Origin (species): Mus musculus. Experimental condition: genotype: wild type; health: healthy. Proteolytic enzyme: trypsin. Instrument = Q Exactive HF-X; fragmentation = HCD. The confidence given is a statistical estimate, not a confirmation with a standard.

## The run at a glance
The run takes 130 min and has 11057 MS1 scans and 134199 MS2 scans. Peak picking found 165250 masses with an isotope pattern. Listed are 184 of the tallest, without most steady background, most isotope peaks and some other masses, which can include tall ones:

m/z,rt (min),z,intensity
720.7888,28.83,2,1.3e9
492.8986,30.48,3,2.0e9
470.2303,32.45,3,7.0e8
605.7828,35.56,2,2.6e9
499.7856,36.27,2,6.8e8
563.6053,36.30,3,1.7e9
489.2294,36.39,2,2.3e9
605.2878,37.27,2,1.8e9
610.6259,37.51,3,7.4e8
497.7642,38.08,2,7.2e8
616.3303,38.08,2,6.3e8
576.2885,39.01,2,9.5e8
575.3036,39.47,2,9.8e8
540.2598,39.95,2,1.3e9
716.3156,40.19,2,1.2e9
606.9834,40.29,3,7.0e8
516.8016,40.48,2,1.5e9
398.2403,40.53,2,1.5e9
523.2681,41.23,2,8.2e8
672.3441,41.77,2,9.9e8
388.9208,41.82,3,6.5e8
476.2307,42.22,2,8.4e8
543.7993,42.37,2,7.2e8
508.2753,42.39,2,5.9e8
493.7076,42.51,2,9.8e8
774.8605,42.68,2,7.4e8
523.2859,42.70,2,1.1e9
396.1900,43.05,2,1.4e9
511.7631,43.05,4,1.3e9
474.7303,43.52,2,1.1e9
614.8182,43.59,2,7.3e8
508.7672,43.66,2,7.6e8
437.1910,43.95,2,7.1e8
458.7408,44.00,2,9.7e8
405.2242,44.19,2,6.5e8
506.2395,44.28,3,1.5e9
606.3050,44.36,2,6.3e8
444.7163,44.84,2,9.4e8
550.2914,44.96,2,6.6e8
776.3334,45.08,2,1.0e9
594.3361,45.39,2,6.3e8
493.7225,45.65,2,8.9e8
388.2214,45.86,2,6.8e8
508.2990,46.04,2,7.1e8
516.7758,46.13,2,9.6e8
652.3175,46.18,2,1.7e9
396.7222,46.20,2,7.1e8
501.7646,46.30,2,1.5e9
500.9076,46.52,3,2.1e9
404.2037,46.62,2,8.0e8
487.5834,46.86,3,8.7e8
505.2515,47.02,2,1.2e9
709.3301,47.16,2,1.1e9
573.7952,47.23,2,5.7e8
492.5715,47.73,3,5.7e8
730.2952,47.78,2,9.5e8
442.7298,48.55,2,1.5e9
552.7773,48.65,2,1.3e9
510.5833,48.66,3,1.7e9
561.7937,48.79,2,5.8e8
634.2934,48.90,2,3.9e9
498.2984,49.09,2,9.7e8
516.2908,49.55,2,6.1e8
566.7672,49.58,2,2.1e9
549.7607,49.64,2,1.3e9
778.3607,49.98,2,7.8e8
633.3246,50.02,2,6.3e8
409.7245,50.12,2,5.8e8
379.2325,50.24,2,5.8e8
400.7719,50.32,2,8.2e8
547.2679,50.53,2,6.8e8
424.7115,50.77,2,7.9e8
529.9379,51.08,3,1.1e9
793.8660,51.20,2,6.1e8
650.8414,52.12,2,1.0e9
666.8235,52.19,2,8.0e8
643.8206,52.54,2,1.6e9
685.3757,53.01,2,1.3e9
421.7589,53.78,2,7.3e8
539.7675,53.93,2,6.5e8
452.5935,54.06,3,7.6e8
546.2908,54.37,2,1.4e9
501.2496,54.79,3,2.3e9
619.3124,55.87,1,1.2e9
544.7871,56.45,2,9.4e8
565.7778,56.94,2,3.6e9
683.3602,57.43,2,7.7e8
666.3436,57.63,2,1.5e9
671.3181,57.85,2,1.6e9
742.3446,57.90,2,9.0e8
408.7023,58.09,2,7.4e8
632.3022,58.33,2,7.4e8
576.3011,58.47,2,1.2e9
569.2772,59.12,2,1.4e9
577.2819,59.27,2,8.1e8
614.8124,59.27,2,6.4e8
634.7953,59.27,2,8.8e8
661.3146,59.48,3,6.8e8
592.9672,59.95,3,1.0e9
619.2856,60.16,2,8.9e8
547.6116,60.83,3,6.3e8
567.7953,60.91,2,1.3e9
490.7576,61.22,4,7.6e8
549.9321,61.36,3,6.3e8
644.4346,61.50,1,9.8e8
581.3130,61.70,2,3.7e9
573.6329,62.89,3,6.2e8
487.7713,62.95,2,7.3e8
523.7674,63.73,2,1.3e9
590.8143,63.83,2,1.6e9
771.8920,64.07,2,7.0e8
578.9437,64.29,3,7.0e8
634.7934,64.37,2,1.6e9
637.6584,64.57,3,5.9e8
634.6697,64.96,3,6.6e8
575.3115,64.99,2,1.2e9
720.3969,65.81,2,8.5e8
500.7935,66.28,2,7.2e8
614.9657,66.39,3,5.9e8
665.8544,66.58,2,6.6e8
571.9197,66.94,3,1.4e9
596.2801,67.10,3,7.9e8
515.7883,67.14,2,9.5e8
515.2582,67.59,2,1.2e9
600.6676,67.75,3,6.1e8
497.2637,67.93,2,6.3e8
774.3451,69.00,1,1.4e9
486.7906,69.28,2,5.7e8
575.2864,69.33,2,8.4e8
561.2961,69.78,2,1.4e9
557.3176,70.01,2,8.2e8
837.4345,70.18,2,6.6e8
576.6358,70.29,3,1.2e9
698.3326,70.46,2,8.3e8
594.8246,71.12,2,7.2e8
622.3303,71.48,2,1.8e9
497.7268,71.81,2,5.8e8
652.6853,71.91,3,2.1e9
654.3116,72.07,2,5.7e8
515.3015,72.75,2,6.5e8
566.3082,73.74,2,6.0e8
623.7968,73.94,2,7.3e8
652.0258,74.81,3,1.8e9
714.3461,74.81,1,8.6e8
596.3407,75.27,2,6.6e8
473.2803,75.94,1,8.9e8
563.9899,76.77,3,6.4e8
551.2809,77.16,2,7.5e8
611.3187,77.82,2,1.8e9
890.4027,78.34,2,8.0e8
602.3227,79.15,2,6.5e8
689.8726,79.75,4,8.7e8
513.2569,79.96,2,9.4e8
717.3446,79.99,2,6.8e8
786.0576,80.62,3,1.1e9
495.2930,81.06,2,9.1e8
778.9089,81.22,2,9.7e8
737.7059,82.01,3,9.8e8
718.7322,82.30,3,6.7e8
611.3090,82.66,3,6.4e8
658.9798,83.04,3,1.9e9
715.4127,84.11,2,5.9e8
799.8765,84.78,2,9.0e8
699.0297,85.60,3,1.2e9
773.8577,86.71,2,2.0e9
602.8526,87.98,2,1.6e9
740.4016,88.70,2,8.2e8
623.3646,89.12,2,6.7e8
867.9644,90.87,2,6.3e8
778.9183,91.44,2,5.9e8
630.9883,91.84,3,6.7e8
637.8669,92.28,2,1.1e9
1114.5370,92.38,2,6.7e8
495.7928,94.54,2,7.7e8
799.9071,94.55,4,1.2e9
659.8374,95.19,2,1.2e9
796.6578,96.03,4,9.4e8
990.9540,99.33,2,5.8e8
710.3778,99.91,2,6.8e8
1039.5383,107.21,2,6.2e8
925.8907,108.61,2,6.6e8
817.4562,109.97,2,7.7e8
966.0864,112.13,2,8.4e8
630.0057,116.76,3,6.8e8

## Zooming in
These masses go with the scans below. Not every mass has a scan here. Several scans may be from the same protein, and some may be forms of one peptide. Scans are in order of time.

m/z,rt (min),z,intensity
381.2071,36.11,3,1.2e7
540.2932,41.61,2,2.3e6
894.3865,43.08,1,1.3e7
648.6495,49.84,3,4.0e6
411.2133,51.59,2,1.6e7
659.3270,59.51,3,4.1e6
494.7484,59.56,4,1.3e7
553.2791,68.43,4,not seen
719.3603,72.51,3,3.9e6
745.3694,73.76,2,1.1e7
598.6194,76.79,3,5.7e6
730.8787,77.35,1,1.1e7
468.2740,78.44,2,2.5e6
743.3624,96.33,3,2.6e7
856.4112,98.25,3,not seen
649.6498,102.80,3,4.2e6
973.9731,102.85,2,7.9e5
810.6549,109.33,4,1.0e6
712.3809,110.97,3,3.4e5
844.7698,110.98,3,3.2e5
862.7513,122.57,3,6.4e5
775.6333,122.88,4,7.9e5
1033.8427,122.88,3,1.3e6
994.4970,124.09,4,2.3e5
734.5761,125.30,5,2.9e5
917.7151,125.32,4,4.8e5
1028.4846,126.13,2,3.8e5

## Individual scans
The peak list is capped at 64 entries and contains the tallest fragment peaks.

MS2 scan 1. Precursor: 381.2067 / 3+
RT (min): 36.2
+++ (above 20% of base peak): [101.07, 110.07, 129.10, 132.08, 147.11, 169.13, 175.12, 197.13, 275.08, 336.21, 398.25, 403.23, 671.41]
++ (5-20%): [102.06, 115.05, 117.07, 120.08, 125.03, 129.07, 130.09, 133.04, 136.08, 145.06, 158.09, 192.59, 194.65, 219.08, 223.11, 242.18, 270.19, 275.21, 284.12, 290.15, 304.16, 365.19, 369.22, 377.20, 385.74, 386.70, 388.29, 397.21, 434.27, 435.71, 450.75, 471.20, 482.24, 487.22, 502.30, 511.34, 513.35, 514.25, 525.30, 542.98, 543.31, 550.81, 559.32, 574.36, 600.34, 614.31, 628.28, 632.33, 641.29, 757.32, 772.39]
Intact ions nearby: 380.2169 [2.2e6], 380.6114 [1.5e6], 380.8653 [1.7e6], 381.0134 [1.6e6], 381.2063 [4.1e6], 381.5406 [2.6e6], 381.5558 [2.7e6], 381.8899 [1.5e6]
Fragment annotation: {"671.41": "y6", "129.10": "y1-18", "336.21": "y6^2+", "275.08": "b2", "147.11": "y1", "284.12": "internal-PAD", "574.36": "y5", "385.74": "y7^2+", "397.21": "internal-PADL", "525.30": "internal-PADLK", "388.29": "y3", "194.65": "y3^2+", "471.20": "b4", "275.21": "y2", "130.09": "y1-17", "434.27": "y8^2+", "133.04": "imm(C(cam))"}
Interpretation: NC[Carbamidomethyl]PVPADLKK (99%)
Source protein: Syncollin (Sycn, Q8VCK7)

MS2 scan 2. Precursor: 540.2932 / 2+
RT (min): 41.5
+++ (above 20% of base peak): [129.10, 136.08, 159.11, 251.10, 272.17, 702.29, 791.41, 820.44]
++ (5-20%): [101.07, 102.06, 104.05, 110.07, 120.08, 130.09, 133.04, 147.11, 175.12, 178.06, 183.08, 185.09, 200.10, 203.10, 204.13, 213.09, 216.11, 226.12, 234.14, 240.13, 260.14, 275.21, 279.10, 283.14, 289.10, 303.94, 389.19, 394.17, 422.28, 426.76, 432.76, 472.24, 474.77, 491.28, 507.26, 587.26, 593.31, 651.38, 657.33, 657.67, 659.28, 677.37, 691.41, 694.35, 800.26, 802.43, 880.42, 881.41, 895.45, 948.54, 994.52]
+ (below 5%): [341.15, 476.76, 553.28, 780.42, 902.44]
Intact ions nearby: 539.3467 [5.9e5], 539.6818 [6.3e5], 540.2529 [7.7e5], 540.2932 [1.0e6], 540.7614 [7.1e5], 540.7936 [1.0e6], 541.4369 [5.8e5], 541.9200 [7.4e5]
Fragment annotation: {"129.10": "y1-18", "820.44": "y8", "147.11": "y1", "474.77": "y9^2+", "104.05": "imm(M)", "130.09": "y1-17", "204.13": "y2", "102.06": "imm(E)", "260.14": "b2", "491.28": "y5", "802.43": "y8-18", "948.54": "y9", "389.19": "b3"}
Interpretation: MKESLSSIGK (99%)
Source protein: Protein FAM136A (Fam136a, Q9CR98)

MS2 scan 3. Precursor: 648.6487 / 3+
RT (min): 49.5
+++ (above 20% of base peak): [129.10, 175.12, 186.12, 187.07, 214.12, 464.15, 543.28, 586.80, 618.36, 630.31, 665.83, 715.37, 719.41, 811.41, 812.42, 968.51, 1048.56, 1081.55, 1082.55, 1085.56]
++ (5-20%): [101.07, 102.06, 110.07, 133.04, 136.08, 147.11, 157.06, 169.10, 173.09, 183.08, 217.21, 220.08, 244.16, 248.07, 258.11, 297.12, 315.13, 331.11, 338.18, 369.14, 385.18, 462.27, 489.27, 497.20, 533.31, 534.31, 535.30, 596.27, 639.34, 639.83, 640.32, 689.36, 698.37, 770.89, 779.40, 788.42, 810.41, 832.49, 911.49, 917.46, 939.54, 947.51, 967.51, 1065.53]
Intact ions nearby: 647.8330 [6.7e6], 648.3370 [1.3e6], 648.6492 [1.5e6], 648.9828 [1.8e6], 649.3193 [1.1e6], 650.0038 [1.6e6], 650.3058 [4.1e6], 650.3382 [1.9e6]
Fragment annotation: {"665.83": "y13^2+", "543.28": "y10^2+", "630.31": "y12^2+", "715.37": "y14^2+", "586.80": "y11^2+", "175.12": "y1", "1085.56": "y10", "770.89": "y15-17^2+", "689.36": "y6", "497.20": "b5-18", "315.13": "internal-GEQ", "102.06": "a1", "183.08": "b2-18", "369.14": "b4-18", "173.09": "a2", "258.11": "b3", "779.40": "y15^2+", "596.27": "b6-18", "788.42": "y7", "489.27": "y4", "101.07": "imm(Q)", "297.12": "internal-GEQ-18", "917.46": "y8"}
Interpretation: EAGEQVASSPAEVAEKADR (99%)
Source protein: 3-hydroxyisobutyrate dehydrogenase, mitochondrial (Hibadh, Q99L13)

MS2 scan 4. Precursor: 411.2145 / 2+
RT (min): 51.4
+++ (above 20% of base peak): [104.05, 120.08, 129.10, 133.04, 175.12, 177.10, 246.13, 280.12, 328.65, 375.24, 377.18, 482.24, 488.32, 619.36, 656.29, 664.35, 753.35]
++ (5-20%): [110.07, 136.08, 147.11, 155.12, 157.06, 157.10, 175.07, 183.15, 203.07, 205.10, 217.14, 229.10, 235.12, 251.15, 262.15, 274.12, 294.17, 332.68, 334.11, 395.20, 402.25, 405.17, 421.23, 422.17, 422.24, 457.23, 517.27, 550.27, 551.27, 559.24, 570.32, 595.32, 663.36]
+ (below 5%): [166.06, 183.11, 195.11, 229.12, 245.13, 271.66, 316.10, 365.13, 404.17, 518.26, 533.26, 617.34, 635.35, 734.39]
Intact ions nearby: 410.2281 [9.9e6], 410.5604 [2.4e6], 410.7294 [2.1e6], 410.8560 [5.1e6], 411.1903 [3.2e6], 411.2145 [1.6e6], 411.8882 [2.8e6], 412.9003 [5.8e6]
Fragment annotation: {"375.24": "y3", "488.32": "y4", "619.36": "y5", "104.05": "imm(M)", "175.12": "y1", "203.07": "b2", "262.15": "y2", "175.07": "a2", "334.11": "b3", "245.13": "y2-17", "316.10": "b3-18", "734.39": "y6"}
Interpretation: SDMLLSR (99%)
Source protein: Protein NipSnap homolog 2 (Nipsnap2, O55126)
Apparently also in the isolation window: IHPTSVISGYR [z=3] - b2 251.15, y3 395.20, y4 482.24, y5 595.32, b6 635.35

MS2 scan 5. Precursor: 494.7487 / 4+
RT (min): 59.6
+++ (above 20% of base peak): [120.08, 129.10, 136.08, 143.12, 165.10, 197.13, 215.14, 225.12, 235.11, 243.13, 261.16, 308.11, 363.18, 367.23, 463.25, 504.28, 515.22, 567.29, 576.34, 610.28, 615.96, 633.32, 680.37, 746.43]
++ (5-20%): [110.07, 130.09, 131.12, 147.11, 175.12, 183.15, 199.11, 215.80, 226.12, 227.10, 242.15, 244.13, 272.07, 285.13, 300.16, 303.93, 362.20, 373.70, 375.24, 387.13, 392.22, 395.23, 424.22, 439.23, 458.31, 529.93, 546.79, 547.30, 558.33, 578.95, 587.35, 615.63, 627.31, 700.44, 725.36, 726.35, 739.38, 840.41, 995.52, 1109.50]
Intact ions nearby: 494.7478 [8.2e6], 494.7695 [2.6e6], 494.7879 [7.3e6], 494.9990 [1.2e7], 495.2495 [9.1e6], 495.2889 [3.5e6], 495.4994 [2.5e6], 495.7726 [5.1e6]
Fragment annotation: {"129.10": "y1-18", "610.28": "y5", "120.08": "imm(F)", "136.08": "imm(Y)", "261.16": "y2", "225.12": "b2-17", "242.15": "b2", "147.11": "y1", "424.22": "y3", "627.31": "b10^2+", "244.13": "y2-17", "130.09": "y1-17", "529.93": "y13^3+", "110.07": "imm(H)", "578.95": "y14^3+", "739.38": "b6", "387.13": "internal-PEC[Carbamidomethyl]", "1109.50": "y9", "547.30": "b9^2+", "300.16": "internal-LDA"}
Interpretation: LQFHNVKPEC[Carbamidomethyl]LDAYNK (99%)
Source protein: Protein NipSnap homolog 2 (Nipsnap2, O55126)
Apparently also in the isolation window: FC[Carbamidomethyl]LQYTR [z=2] - y1 175.12, b2 308.11, y3 439.23, y4 567.29, y5 680.37, y6 840.41

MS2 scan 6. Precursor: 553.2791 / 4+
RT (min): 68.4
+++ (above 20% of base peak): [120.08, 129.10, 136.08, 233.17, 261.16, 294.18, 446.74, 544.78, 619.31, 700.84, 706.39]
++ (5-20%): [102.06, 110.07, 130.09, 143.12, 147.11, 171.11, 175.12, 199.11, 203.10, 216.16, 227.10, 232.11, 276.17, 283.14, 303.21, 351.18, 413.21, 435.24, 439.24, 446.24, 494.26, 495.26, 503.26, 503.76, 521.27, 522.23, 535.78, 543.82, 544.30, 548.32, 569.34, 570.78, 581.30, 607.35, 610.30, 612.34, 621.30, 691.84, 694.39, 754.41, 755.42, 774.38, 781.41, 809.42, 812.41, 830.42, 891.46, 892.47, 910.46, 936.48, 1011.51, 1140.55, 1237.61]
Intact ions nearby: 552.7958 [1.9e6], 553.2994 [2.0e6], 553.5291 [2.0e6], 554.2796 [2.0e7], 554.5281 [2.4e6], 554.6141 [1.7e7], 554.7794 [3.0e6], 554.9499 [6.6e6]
Fragment annotation: {"129.10": "a2", "136.08": "imm(Y)", "147.11": "y1", "610.30": "y12^2+", "830.42": "b17^2+", "130.09": "y1-17", "495.26": "b9^2+", "102.06": "imm(E)"}
Interpretation: VGNKYLNEAAGAAAEEAKNC[Carbamidomethyl]K picked at isotope +2 (15%); alternatively VADPRFIGFC[Carbamidomethyl]IQKGADC[Carbamidomethyl]GAK (10%)
More than one sequence is compatible with the scan.
Source protein: 5'-3' exoribonuclease 1 (Xrn1, P97789), if the peptide is right

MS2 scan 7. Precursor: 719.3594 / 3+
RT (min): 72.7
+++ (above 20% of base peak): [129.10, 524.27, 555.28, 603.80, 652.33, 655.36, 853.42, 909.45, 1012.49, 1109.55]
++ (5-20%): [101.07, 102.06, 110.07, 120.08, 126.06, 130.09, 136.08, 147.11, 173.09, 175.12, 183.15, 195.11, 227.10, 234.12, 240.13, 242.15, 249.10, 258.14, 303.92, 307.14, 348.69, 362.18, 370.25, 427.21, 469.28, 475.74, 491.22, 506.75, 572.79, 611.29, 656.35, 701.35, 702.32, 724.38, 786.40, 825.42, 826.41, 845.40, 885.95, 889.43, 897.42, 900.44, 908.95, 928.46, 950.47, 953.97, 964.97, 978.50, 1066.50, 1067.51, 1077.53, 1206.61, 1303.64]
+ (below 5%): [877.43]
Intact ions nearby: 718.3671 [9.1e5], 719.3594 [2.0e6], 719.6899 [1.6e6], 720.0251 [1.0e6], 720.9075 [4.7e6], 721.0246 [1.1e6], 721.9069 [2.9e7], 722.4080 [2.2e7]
Fragment annotation: {"853.42": "b8", "652.33": "y11^2+", "555.28": "y9^2+", "1109.55": "y9", "129.10": "y1-18", "603.80": "y10^2+", "524.27": "b10^2+", "1012.49": "y8", "655.36": "y5", "825.42": "a8", "475.74": "b9^2+", "611.29": "b6", "147.11": "y1", "724.38": "b7", "950.47": "b9", "227.10": "internal-EP", "1206.61": "y10", "101.07": "imm(Q)", "102.06": "imm(E)", "572.79": "b11^2+", "427.21": "b8^2+", "786.40": "y6", "195.11": "internal-PP", "130.09": "y1-17", "897.42": "y7-18", "506.75": "y8^2+", "258.14": "y2-17"}
Interpretation: GGRPNEIEPPPPEMPPWQK (99%)
Source protein: Protein FAM98B (Fam98b, Q80VD1) (or a close relative)

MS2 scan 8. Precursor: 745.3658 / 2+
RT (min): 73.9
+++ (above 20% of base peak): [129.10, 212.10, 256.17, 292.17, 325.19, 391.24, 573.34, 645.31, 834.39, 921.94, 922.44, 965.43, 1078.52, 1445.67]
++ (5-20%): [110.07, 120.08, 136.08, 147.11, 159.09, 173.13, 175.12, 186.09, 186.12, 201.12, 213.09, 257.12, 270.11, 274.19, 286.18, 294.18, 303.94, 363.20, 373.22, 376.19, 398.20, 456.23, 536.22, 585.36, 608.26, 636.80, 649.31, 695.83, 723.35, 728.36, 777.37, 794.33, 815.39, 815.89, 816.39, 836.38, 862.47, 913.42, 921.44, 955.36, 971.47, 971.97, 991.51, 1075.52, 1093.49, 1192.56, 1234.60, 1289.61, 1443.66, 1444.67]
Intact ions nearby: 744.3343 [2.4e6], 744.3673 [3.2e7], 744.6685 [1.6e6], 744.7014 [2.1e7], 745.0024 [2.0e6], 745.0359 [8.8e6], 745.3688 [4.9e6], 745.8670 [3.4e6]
Fragment annotation: {"645.31": "y12^2+", "834.39": "y8", "965.43": "y9", "325.19": "internal-PNL", "1078.52": "y10", "536.22": "y5", "173.13": "a2", "1289.61": "y12", "175.12": "y1", "649.31": "y6", "201.12": "b2", "636.80": "y12-17^2+", "376.19": "y4", "777.37": "y7", "1192.56": "y11", "695.83": "y13^2+", "456.23": "internal-PNLM"}
Interpretation: VTPNLMGQLC[Carbamidomethyl]GSGR (99%)
Source protein: Extracellular matrix protein 1 (Ecm1, Q61508)

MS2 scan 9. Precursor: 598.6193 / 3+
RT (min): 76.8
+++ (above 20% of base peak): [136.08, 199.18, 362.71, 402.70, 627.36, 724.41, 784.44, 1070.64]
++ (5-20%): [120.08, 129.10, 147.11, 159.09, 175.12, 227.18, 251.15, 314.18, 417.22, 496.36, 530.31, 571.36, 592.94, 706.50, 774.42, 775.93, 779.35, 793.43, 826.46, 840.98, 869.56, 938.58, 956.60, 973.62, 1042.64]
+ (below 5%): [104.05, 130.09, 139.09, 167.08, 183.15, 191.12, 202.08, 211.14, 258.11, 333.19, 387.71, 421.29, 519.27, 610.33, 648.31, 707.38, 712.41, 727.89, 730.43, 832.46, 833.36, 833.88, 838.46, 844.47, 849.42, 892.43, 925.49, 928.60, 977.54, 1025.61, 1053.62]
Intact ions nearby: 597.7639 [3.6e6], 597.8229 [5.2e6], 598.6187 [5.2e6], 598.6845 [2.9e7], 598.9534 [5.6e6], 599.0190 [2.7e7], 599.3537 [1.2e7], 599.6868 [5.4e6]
Fragment annotation: {"129.10": "y1-18", "159.09": "imm(W)", "592.94": "parent-17^3+", "147.11": "y1", "779.35": "y5", "333.19": "y2", "130.09": "y1-17", "892.43": "y6", "648.31": "y4", "104.05": "imm(M)", "519.27": "y3"}
Interpretation: KEEEKEELMEWWK (90%)
Source protein: Carboxypeptidase E (Cpe, Q00493)
Apparently also in the isolation window: ILIRPLYSNPPLNGAR [z=3] - y1 175.12, b2 227.18, y4 417.22, b4 496.36, y5 530.31, y6 627.36, b6 706.50, y7 724.41, y8 838.46, b7 869.56, b8 956.60, b9 1070.64

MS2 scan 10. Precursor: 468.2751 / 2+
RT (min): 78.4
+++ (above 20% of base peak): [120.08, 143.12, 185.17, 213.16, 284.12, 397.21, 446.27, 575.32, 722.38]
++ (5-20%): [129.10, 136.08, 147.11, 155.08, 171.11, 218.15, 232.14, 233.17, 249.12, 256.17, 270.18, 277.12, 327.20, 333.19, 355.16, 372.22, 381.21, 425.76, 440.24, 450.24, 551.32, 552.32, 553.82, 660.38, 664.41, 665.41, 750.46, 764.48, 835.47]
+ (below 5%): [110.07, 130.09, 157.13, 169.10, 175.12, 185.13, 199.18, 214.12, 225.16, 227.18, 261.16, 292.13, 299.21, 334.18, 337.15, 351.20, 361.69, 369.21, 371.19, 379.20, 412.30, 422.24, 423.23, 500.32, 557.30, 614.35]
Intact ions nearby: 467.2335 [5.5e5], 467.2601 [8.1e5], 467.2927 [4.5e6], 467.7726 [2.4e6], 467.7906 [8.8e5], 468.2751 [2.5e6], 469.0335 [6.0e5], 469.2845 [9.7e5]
Fragment annotation: {"722.38": "y6", "185.17": "a2", "213.16": "b2", "575.32": "y5", "446.27": "y4", "120.08": "imm(F)", "277.12": "internal-FE", "835.47": "y7", "333.19": "y3", "249.12": "internal-FE-28", "233.17": "internal-LF-28", "232.14": "y2", "175.12": "y1", "557.30": "y5-18", "361.69": "y6^2+", "261.16": "internal-LF"}
Interpretation: VLFELTGR picked at isotope +1 (90%); alternatively VLRSFGTR (5%)
More than one sequence is compatible with the scan.
Apparently also in the isolation window: LAAAILGGVDQIHIKPGAK [z=4] - y1 147.11, b2 185.13, y2 218.15, b3 256.17, b4 327.20, y4 372.22, y5 500.32, y7 750.46

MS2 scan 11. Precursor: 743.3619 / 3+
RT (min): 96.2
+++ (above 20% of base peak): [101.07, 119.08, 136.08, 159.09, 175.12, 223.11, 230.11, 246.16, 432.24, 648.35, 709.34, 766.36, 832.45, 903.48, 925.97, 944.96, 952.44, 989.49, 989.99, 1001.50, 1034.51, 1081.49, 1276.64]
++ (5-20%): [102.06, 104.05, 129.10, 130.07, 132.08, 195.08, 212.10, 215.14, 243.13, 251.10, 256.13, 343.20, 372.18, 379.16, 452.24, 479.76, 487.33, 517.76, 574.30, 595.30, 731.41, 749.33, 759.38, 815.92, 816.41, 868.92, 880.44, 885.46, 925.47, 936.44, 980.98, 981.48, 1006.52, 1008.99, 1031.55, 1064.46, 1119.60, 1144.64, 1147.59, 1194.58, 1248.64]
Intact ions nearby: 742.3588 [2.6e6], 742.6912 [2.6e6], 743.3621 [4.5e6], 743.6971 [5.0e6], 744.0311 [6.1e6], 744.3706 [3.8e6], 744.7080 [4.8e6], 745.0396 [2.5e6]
Fragment annotation: {"766.36": "y6", "223.11": "a2", "159.09": "imm(W)", "952.44": "y7", "1081.49": "y8", "1034.51": "b9", "989.99": "y16^2+ isotope", "1276.64": "b11", "648.35": "b5", "175.12": "y1", "989.49": "y16^2+", "709.34": "y5", "246.16": "y2", "925.97": "y15^2+ isotope", "101.07": "imm(Q)", "432.24": "y3", "136.08": "imm(Y)", "243.13": "internal-IE", "595.30": "y4", "517.76": "b9^2+", "251.10": "b2", "925.47": "y15^2+", "104.05": "imm(M)", "1147.59": "b10", "981.48": "y16-17^2+ isotope", "1006.52": "a9", "215.14": "internal-IE-28", "379.16": "b3", "102.06": "imm(E)", "980.98": "y16-17^2+", "1119.60": "a10", "868.92": "y14^2+", "1194.58": "y9", "452.24": "b8^2+", "885.46": "b8-18", "1064.46": "y8-17", "1248.64": "a11", "574.30": "b10^2+", "256.13": "internal-PGT", "749.33": "y6-17"}
Interpretation: SYQLRPGTMIEWGNYWAR (99%)
Source protein: Protein NipSnap homolog 2 (Nipsnap2, O55126)

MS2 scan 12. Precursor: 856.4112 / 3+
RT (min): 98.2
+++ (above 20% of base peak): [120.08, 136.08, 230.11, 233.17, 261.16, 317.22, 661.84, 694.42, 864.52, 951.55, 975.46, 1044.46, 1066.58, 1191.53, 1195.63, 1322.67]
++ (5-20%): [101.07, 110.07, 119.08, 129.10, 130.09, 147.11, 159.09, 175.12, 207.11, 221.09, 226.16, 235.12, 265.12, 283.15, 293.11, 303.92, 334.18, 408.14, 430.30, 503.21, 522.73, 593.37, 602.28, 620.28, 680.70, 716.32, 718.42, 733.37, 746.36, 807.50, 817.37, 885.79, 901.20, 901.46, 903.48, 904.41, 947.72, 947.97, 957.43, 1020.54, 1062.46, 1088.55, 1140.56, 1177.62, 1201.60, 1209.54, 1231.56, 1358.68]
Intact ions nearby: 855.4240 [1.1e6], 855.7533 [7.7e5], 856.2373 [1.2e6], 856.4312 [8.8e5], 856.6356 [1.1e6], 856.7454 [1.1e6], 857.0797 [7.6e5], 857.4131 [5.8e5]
Fragment annotation: {"120.08": "imm(F)", "136.08": "imm(Y)", "1066.58": "y10", "1195.63": "y11", "694.42": "y6", "1044.46": "b10-18", "864.52": "y8", "951.55": "y9", "317.22": "y3", "1191.53": "b11-18", "147.11": "y1", "129.10": "y1-18", "1062.46": "b10", "1358.68": "y12", "293.11": "internal-YE", "602.28": "b5", "1209.54": "b11", "522.73": "b10-18^2+", "110.07": "imm(H)", "430.30": "y4", "408.14": "internal-YED", "807.50": "y7", "334.18": "internal-YLG", "957.43": "b9-18", "265.12": "internal-TY", "904.41": "b8", "1177.62": "y11-18", "593.37": "y5", "503.21": "b4", "207.11": "a2", "817.37": "b7", "716.32": "b6", "130.09": "y1-17"}
Interpretation: SFMHVNTSASFYEDSGITYLGIK (99%)
Source protein: Dual specificity protein phosphatase 3 (Dusp3, Q9D7X3)

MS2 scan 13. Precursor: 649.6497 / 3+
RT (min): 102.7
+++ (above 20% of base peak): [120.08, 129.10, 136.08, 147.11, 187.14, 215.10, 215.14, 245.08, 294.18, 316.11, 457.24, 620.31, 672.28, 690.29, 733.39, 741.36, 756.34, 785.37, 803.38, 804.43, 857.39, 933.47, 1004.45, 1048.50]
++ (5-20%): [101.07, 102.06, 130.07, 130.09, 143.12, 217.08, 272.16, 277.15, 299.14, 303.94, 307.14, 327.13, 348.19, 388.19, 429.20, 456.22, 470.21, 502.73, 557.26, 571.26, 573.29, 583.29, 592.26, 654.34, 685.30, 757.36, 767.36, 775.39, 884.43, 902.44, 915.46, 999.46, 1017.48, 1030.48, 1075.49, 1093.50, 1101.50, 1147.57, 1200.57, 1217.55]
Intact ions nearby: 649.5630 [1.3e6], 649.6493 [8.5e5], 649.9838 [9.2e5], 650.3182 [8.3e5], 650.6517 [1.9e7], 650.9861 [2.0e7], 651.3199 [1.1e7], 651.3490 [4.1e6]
Fragment annotation: {"741.36": "y6", "120.08": "imm(F)", "136.08": "imm(Y)", "147.11": "y1", "129.10": "y1-18", "307.14": "y2", "1093.50": "b10", "470.21": "y3", "583.29": "y4", "1075.49": "b10-18", "130.09": "y1-17"}
Interpretation: KGIFGDWSDSISALYC[Carbamidomethyl]K (90%)
Source protein: Syncollin (Sycn, Q8VCK7)

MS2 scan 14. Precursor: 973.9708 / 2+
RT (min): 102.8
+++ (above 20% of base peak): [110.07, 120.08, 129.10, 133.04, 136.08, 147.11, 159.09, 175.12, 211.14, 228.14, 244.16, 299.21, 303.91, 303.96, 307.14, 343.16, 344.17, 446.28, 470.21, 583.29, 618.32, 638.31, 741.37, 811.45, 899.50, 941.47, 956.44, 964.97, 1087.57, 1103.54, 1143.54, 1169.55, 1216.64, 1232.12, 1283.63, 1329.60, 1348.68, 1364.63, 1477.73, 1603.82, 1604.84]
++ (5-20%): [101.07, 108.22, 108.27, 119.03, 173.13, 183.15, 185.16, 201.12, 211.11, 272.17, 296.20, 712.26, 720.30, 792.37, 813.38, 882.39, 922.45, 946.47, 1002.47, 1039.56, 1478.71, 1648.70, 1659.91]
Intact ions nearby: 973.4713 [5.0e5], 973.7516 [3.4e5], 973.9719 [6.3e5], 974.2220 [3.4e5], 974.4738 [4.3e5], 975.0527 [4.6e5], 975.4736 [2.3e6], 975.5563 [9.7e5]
Same neutral mass as scan 13, at another charge and at about the same time. The peaks in common include scan 13's y1, y2, y3, y4 and y6.
Fragment annotation: {"120.08": "imm(F)", "129.10": "y1-18", "136.08": "imm(Y)", "307.14": "y2", "470.21": "y3", "147.11": "y1", "1329.60": "y11", "583.29": "y4", "159.09": "imm(W)", "964.97": "parent-18^2+", "1143.54": "y10", "1364.63": "b13", "741.37": "y6", "133.04": "imm(C(cam))", "618.32": "b6", "1477.73": "b14", "299.21": "b3", "638.31": "b12-18^2+", "941.47": "y8", "446.28": "b4", "1648.70": "y14"}
Interpretation: KGIFGDWSDSISALYC[Carbamidomethyl]K (99%)
Source protein: Syncollin (Sycn, Q8VCK7)

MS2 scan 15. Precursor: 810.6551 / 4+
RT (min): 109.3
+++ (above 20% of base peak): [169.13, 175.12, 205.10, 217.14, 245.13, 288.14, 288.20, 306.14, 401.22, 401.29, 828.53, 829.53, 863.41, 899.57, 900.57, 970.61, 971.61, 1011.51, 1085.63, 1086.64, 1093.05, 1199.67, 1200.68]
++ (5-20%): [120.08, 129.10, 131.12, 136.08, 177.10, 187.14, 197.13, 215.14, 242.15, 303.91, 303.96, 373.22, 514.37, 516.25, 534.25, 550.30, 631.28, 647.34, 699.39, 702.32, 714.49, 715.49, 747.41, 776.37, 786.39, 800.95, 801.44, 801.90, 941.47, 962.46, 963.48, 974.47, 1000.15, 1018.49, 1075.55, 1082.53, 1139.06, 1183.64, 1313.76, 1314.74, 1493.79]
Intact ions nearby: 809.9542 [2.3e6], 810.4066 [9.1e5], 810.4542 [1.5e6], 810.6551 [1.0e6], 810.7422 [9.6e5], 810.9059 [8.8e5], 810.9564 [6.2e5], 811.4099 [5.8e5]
Fragment annotation: {"863.41": "y7", "175.12": "y1", "1082.53": "b19^2+", "120.08": "imm(F)", "534.25": "y4", "242.15": "b2", "962.46": "y8", "136.08": "imm(Y)", "647.34": "y5", "776.37": "y6", "1139.06": "b20^2+", "1075.55": "y9", "699.39": "y12-18^2+", "516.25": "y4-18", "1018.49": "b18^2+"}
Interpretation: LQDFYDSTAGKFSHPEIVQLVSELETER picked at isotope +1 (90%)
Source protein: 5'-deoxynucleotidase HDDC2 (Hddc2, Q3SXD3)

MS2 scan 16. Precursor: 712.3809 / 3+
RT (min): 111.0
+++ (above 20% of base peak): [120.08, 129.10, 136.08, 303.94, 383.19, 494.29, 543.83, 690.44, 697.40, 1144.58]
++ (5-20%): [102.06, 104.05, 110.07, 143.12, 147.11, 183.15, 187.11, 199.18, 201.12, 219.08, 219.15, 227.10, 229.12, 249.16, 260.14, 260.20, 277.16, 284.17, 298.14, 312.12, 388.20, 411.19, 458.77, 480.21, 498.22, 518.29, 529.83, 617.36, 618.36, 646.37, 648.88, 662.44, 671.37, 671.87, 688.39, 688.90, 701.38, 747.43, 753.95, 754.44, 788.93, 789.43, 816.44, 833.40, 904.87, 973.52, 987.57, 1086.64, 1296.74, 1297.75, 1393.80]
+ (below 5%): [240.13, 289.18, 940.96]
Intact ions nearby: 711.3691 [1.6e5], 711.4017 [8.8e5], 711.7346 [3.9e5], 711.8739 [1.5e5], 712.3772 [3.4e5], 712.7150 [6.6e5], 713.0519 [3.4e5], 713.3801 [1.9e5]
Fragment annotation: {"697.40": "y12^2+", "129.10": "y1-18", "383.19": "a4", "312.12": "b3", "480.21": "b5-18", "147.11": "y1", "411.19": "b4", "110.07": "imm(H)", "498.22": "b5", "518.29": "y4", "1393.80": "y12", "104.05": "imm(M)", "102.06": "imm(E)", "754.44": "y13^2+ isotope", "284.17": "y2", "688.90": "y12-18^2+ isotope", "1297.75": "y11 isotope", "753.95": "y13^2+", "973.52": "y8", "648.88": "y11^2+", "688.39": "y12-18^2+", "1296.74": "y11"}
Interpretation: [Gln->pyro-Glu]-QEAVSMIPPLLLNVEPHHK (98%)
Source protein: RNA cytosine C(5)-methyltransferase NSUN2 (Nsun2, Q1HFZ0)

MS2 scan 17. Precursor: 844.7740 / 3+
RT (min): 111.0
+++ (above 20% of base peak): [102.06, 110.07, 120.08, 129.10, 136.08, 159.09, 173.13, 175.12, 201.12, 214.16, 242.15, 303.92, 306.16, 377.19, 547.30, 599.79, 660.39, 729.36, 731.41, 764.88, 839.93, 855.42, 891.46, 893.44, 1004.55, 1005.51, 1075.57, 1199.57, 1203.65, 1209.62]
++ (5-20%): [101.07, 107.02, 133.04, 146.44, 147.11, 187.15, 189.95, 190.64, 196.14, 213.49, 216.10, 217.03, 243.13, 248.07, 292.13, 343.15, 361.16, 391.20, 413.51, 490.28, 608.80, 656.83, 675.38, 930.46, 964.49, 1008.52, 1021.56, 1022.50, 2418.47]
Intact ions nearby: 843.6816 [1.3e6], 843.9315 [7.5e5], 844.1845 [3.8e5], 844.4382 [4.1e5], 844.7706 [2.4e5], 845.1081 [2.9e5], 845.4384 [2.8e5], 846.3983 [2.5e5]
Fragment annotation: {"891.46": "y8", "547.30": "y5", "1004.55": "y9", "1075.57": "y10", "175.12": "y1", "599.79": "b11-18^2+", "377.19": "y3", "660.39": "y6", "764.88": "b14^2+", "729.36": "b13^2+", "1199.57": "b11-17", "201.12": "internal-SI", "102.06": "imm(E)", "1203.65": "y11", "173.13": "internal-SI-28", "242.15": "internal-LQ", "214.16": "internal-LQ-28", "306.16": "y2", "656.83": "b12-17^2+", "490.28": "y4", "608.80": "b11^2+", "133.04": "a1", "248.07": "b2", "101.07": "imm(Q)", "361.16": "b3"}
Interpretation: C[Carbamidomethyl]SILKEPTAESLQALC[Carbamidomethyl]ALGLAMR (99%)
Source protein: Superkiller complex protein 3 (Skic3, F8VPK0)

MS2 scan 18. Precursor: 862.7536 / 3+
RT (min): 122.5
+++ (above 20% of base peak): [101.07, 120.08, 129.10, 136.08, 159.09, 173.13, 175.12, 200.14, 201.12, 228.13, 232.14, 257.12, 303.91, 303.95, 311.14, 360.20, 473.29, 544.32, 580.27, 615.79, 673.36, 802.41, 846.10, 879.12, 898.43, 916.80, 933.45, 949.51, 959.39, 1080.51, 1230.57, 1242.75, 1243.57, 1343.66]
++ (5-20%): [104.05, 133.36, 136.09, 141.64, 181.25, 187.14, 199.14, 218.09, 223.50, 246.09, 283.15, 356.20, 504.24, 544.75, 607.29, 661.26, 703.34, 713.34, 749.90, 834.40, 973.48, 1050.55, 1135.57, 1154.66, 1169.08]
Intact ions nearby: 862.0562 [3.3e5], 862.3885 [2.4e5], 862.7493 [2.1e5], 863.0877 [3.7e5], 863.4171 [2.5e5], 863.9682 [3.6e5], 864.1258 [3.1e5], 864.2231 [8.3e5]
Fragment annotation: {"1243.57": "y10", "933.45": "y8", "1080.51": "y9", "802.41": "y7", "173.13": "a2", "136.08": "imm(Y)", "615.79": "b11^2+", "232.14": "y2", "473.29": "y4", "120.08": "imm(F)", "580.27": "b10^2+", "360.20": "y3", "544.32": "y5", "673.36": "y6", "159.09": "imm(W)", "201.12": "b2", "1230.57": "b11", "101.07": "imm(Q)", "1343.66": "b12", "175.12": "y1", "257.12": "internal-QQ", "311.14": "internal-YF", "544.75": "b9^2+", "104.05": "imm(M)", "973.48": "b8"}
Interpretation: SISDKQQWDAAIYFMEEALQGR (90%)
Source protein: Dynamin-like GTPase OPA1, mitochondrial (Opa1, P58281)

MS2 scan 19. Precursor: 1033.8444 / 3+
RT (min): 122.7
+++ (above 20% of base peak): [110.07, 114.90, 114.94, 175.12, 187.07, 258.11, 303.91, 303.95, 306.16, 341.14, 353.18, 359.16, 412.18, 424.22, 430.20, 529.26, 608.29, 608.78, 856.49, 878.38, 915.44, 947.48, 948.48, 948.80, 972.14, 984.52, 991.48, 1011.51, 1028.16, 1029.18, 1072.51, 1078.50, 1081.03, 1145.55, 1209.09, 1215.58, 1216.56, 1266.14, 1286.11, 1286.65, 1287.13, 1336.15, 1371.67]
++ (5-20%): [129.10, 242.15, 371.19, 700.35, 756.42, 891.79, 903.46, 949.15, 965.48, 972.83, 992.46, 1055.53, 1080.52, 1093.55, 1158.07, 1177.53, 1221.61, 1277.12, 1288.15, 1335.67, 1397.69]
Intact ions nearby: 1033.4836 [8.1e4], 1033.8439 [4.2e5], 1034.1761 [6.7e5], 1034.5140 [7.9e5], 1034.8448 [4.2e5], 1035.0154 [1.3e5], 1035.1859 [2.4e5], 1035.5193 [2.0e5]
Fragment annotation: {"306.16": "y2", "1028.16": "parent-17^3+", "1078.50": "y9", "608.29": "y10^2+", "412.18": "b5-18", "258.11": "b3", "430.20": "b5", "1011.51": "b18^2+", "359.16": "b4", "529.26": "b6", "878.38": "y7", "110.07": "imm(H)", "187.07": "b2", "175.12": "y1", "341.14": "b4-18", "1397.69": "b25^2+", "1221.61": "y20^2+", "242.15": "internal-IQ", "1335.67": "y22^2+", "1277.12": "y21-18^2+"}
Interpretation: DAATAVEQEKEILLEMIHSIQNSQDMR (90%)
Source protein: BAG family molecular chaperone regulator 2 (Bag2, Q91YN9)

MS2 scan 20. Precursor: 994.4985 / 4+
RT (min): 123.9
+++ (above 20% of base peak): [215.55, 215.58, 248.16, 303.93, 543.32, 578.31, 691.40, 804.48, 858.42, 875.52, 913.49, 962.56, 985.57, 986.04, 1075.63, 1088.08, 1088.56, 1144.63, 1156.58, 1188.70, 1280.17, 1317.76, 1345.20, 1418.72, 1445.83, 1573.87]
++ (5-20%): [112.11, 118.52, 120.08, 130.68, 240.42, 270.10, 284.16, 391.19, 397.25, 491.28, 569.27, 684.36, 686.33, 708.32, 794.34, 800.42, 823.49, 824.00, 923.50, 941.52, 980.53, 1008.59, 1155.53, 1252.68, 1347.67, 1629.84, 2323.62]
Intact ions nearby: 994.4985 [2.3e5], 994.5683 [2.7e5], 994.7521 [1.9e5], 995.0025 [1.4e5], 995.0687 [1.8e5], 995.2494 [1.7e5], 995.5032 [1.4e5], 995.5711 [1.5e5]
Fragment annotation: {"1144.63": "y21^2+", "1280.17": "y24^2+", "1088.08": "y20^2+", "794.34": "b15^2+", "708.32": "b13^2+", "684.36": "b6", "1155.53": "b11", "923.50": "y17^2+", "569.27": "b11-18^2+"}
Interpretation: MRGPELGPETSMEGDVLDTLEALGYKGPLLEEQALSK picked at isotope +1 (55%)
Source protein: Protein FAM98B (Fam98b, Q80VD1), if the peptide is right

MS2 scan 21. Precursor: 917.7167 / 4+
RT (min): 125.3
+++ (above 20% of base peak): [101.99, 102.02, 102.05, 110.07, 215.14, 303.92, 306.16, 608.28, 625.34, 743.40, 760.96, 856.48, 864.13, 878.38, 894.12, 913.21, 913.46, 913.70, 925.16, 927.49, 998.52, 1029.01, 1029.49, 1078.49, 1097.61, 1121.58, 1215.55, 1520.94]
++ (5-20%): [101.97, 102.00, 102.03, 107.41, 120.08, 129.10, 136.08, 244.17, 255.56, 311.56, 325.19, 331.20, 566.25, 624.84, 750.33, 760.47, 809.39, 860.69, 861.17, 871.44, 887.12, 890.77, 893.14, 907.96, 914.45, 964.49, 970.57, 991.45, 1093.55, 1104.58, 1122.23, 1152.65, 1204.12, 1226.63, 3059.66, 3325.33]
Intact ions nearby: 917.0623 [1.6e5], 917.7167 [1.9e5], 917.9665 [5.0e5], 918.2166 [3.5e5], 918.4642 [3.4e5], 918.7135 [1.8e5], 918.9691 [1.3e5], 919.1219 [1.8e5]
Compared with scan 19, the neutral mass is about 568.33 Da heavier. Recurring here: that scan's y2, y7, y9 and y10^2+. Moved by the same mass: scan 19's b4 to 927.49 (b9 here), b5 to 998.52 (b10 here), b6 to 1097.61 (b11 here).
Fragment annotation: {"913.46": "parent-17^4+", "306.16": "y2", "1078.49": "y9", "1121.58": "b30^3+", "110.07": "imm(H)", "878.38": "y7", "608.28": "y10^2+", "1029.01": "y17^2+", "998.52": "b10", "1097.61": "b11", "864.13": "b23^3+", "1215.55": "y10", "913.21": "parent-18^4+", "927.49": "b9", "907.96": "y15^2+", "893.14": "b24^3+", "750.33": "y6", "964.49": "y16^2+", "991.45": "y8", "1226.63": "b12", "914.45": "y23^3+", "890.77": "y22^3+", "860.69": "y30^4+"}
Interpretation: VEALRDAATAVEQEKEILLEMIHSIQNSQDMR (90%)
Source protein: BAG family molecular chaperone regulator 2 (Bag2, Q91YN9)

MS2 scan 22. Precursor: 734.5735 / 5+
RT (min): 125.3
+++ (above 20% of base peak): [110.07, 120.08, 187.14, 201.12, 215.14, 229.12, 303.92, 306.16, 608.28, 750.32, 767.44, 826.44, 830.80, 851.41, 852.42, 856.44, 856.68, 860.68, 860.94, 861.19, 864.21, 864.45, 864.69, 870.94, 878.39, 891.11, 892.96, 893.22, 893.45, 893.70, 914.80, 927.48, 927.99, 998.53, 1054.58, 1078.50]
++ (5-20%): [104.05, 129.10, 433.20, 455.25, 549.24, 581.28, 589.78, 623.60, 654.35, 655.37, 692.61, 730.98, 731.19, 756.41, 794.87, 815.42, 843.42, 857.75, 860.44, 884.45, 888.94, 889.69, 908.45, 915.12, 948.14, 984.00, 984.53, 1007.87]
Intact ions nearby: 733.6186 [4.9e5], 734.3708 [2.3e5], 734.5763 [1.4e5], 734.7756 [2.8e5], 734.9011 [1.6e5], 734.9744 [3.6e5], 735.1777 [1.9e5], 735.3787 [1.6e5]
Fragment annotation: {"201.12": "a2", "229.12": "b2", "306.16": "y2", "870.94": "b16^2+", "1078.50": "y9", "998.53": "b10", "750.32": "y6", "110.07": "imm(H)", "826.44": "b8", "851.41": "y14^2+", "608.28": "y10^2+", "857.75": "y21^3+", "948.14": "y24^3+", "794.87": "y13^2+", "455.25": "b9-18^2+", "549.24": "y4", "104.05": "imm(M)"}
Interpretation: VEALRDAATAVEQEKEILLEMIHSIQNSQDMR picked at isotope +1 (75%); alternatively VEALRDAATAVEQ[Deamidated]EKEILLEMIHSIQNSQDMR (5%)
A deamidated peptide is hard to tell from a heavier isotope of the unmodified one.
Source protein: BAG family molecular chaperone regulator 2 (Bag2, Q91YN9), if the peptide is right

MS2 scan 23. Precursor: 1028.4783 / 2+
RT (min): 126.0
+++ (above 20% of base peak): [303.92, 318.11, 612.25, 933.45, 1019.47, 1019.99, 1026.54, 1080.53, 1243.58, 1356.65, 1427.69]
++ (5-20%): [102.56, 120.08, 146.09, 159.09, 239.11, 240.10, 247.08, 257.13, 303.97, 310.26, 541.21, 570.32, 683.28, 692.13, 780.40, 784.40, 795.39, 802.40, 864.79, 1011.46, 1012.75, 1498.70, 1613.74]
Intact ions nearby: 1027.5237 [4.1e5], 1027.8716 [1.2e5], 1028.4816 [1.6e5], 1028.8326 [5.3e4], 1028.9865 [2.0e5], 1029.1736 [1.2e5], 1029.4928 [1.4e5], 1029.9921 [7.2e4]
Relative to scan 18, the neutral mass is about 530.30 Da lighter. Shared peaks include that scan's y7, y8, y9 and y10.
Fragment annotation: {"1243.58": "y10", "1019.99": "parent-17^2+", "1019.47": "parent-18^2+", "1356.65": "y11", "612.25": "b5-17", "1080.53": "y9", "1427.69": "y12", "933.45": "y8", "541.21": "b4-17", "257.13": "b2", "683.28": "b6-17", "784.40": "y7-18", "1613.74": "y14", "239.11": "b2-18", "159.09": "imm(W)", "795.39": "b7-18", "802.40": "y7", "240.10": "b2-17", "120.08": "imm(F)"}
Interpretation: QQWDAAIYFMEEALQGR (90%)
Source protein: Dynamin-like GTPase OPA1, mitochondrial (Opa1, P58281)

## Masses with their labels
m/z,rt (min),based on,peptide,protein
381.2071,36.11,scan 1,NC[Carbamidomethyl]PVPADLKK,Sycn
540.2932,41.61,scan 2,MKESLSSIGK,Fam136a
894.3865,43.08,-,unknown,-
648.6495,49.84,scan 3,EAGEQVASSPAEVAEKADR,Hibadh
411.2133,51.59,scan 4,SDMLLSR,Nipsnap2
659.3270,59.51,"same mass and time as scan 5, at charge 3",LQFHNVKPEC[Carbamidomethyl]LDAYNK,Nipsnap2
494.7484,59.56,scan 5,LQFHNVKPEC[Carbamidomethyl]LDAYNK,Nipsnap2
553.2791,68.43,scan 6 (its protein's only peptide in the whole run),VGNKYLNEAAGAAAEEAKNC[Carbamidomethyl]K picked at isotope +2 (only a guess),"Xrn1, if the peptide is right (rests on one peptide)"
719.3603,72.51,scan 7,GGRPNEIEPPPPEMPPWQK,Fam98b (or a close relative)
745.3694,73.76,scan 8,VTPNLMGQLC[Carbamidomethyl]GSGR,Ecm1
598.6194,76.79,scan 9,KEEEKEELMEWWK,Cpe
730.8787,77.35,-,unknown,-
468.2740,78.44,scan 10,VLFELTGR picked at isotope +1,-
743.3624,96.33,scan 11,SYQLRPGTMIEWGNYWAR,Nipsnap2
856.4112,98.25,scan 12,SFMHVNTSASFYEDSGITYLGIK,Dusp3
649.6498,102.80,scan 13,KGIFGDWSDSISALYC[Carbamidomethyl]K,Sycn
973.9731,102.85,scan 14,KGIFGDWSDSISALYC[Carbamidomethyl]K,Sycn
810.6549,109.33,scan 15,LQDFYDSTAGKFSHPEIVQLVSELETER picked at isotope +1,Hddc2
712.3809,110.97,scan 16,[Gln->pyro-Glu]-QEAVSMIPPLLLNVEPHHK,Nsun2
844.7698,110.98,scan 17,C[Carbamidomethyl]SILKEPTAESLQALC[Carbamidomethyl]ALGLAMR,Skic3
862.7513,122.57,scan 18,SISDKQQWDAAIYFMEEALQGR,Opa1
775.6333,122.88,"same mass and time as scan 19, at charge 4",DAATAVEQEKEILLEMIHSIQNSQDMR,Bag2
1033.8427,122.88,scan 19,DAATAVEQEKEILLEMIHSIQNSQDMR,Bag2
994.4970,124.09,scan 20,MRGPELGPETSMEGDVLDTLEALGYKGPLLEEQALSK picked at isotope +1 (uncertain),"Fam98b, if the peptide is right"
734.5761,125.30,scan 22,VEALRDAATAVEQEKEILLEMIHSIQNSQDMR picked at isotope +1 (uncertain),"Bag2, if the peptide is right"
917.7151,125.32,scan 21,VEALRDAATAVEQEKEILLEMIHSIQNSQDMR,Bag2
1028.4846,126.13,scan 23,QQWDAAIYFMEEALQGR,Opa1

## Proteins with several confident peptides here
- Scans 1, 13 and 14: 2 peptides of Syncollin (Sycn, Q8VCK7). These scans cover residues 22-31 and 116-132 of its 134 residues.
- Scans 4, 5 and 11: 3 peptides of Protein NipSnap homolog 2 (Nipsnap2, O55126). These scans cover residues 71-86, 153-159 and 186-203 of its 281 residues.
- Scans 18 and 23: 2 peptides of Dynamin-like GTPase OPA1, mitochondrial (Opa1, P58281). These scans cover residues 734-755 of its 960 residues.
- Scans 19 and 21: 2 peptides of BAG family molecular chaperone regulator 2 (Bag2, Q91YN9). These scans cover residues 39-70 of its 210 residues. Scan 22 may belong here too.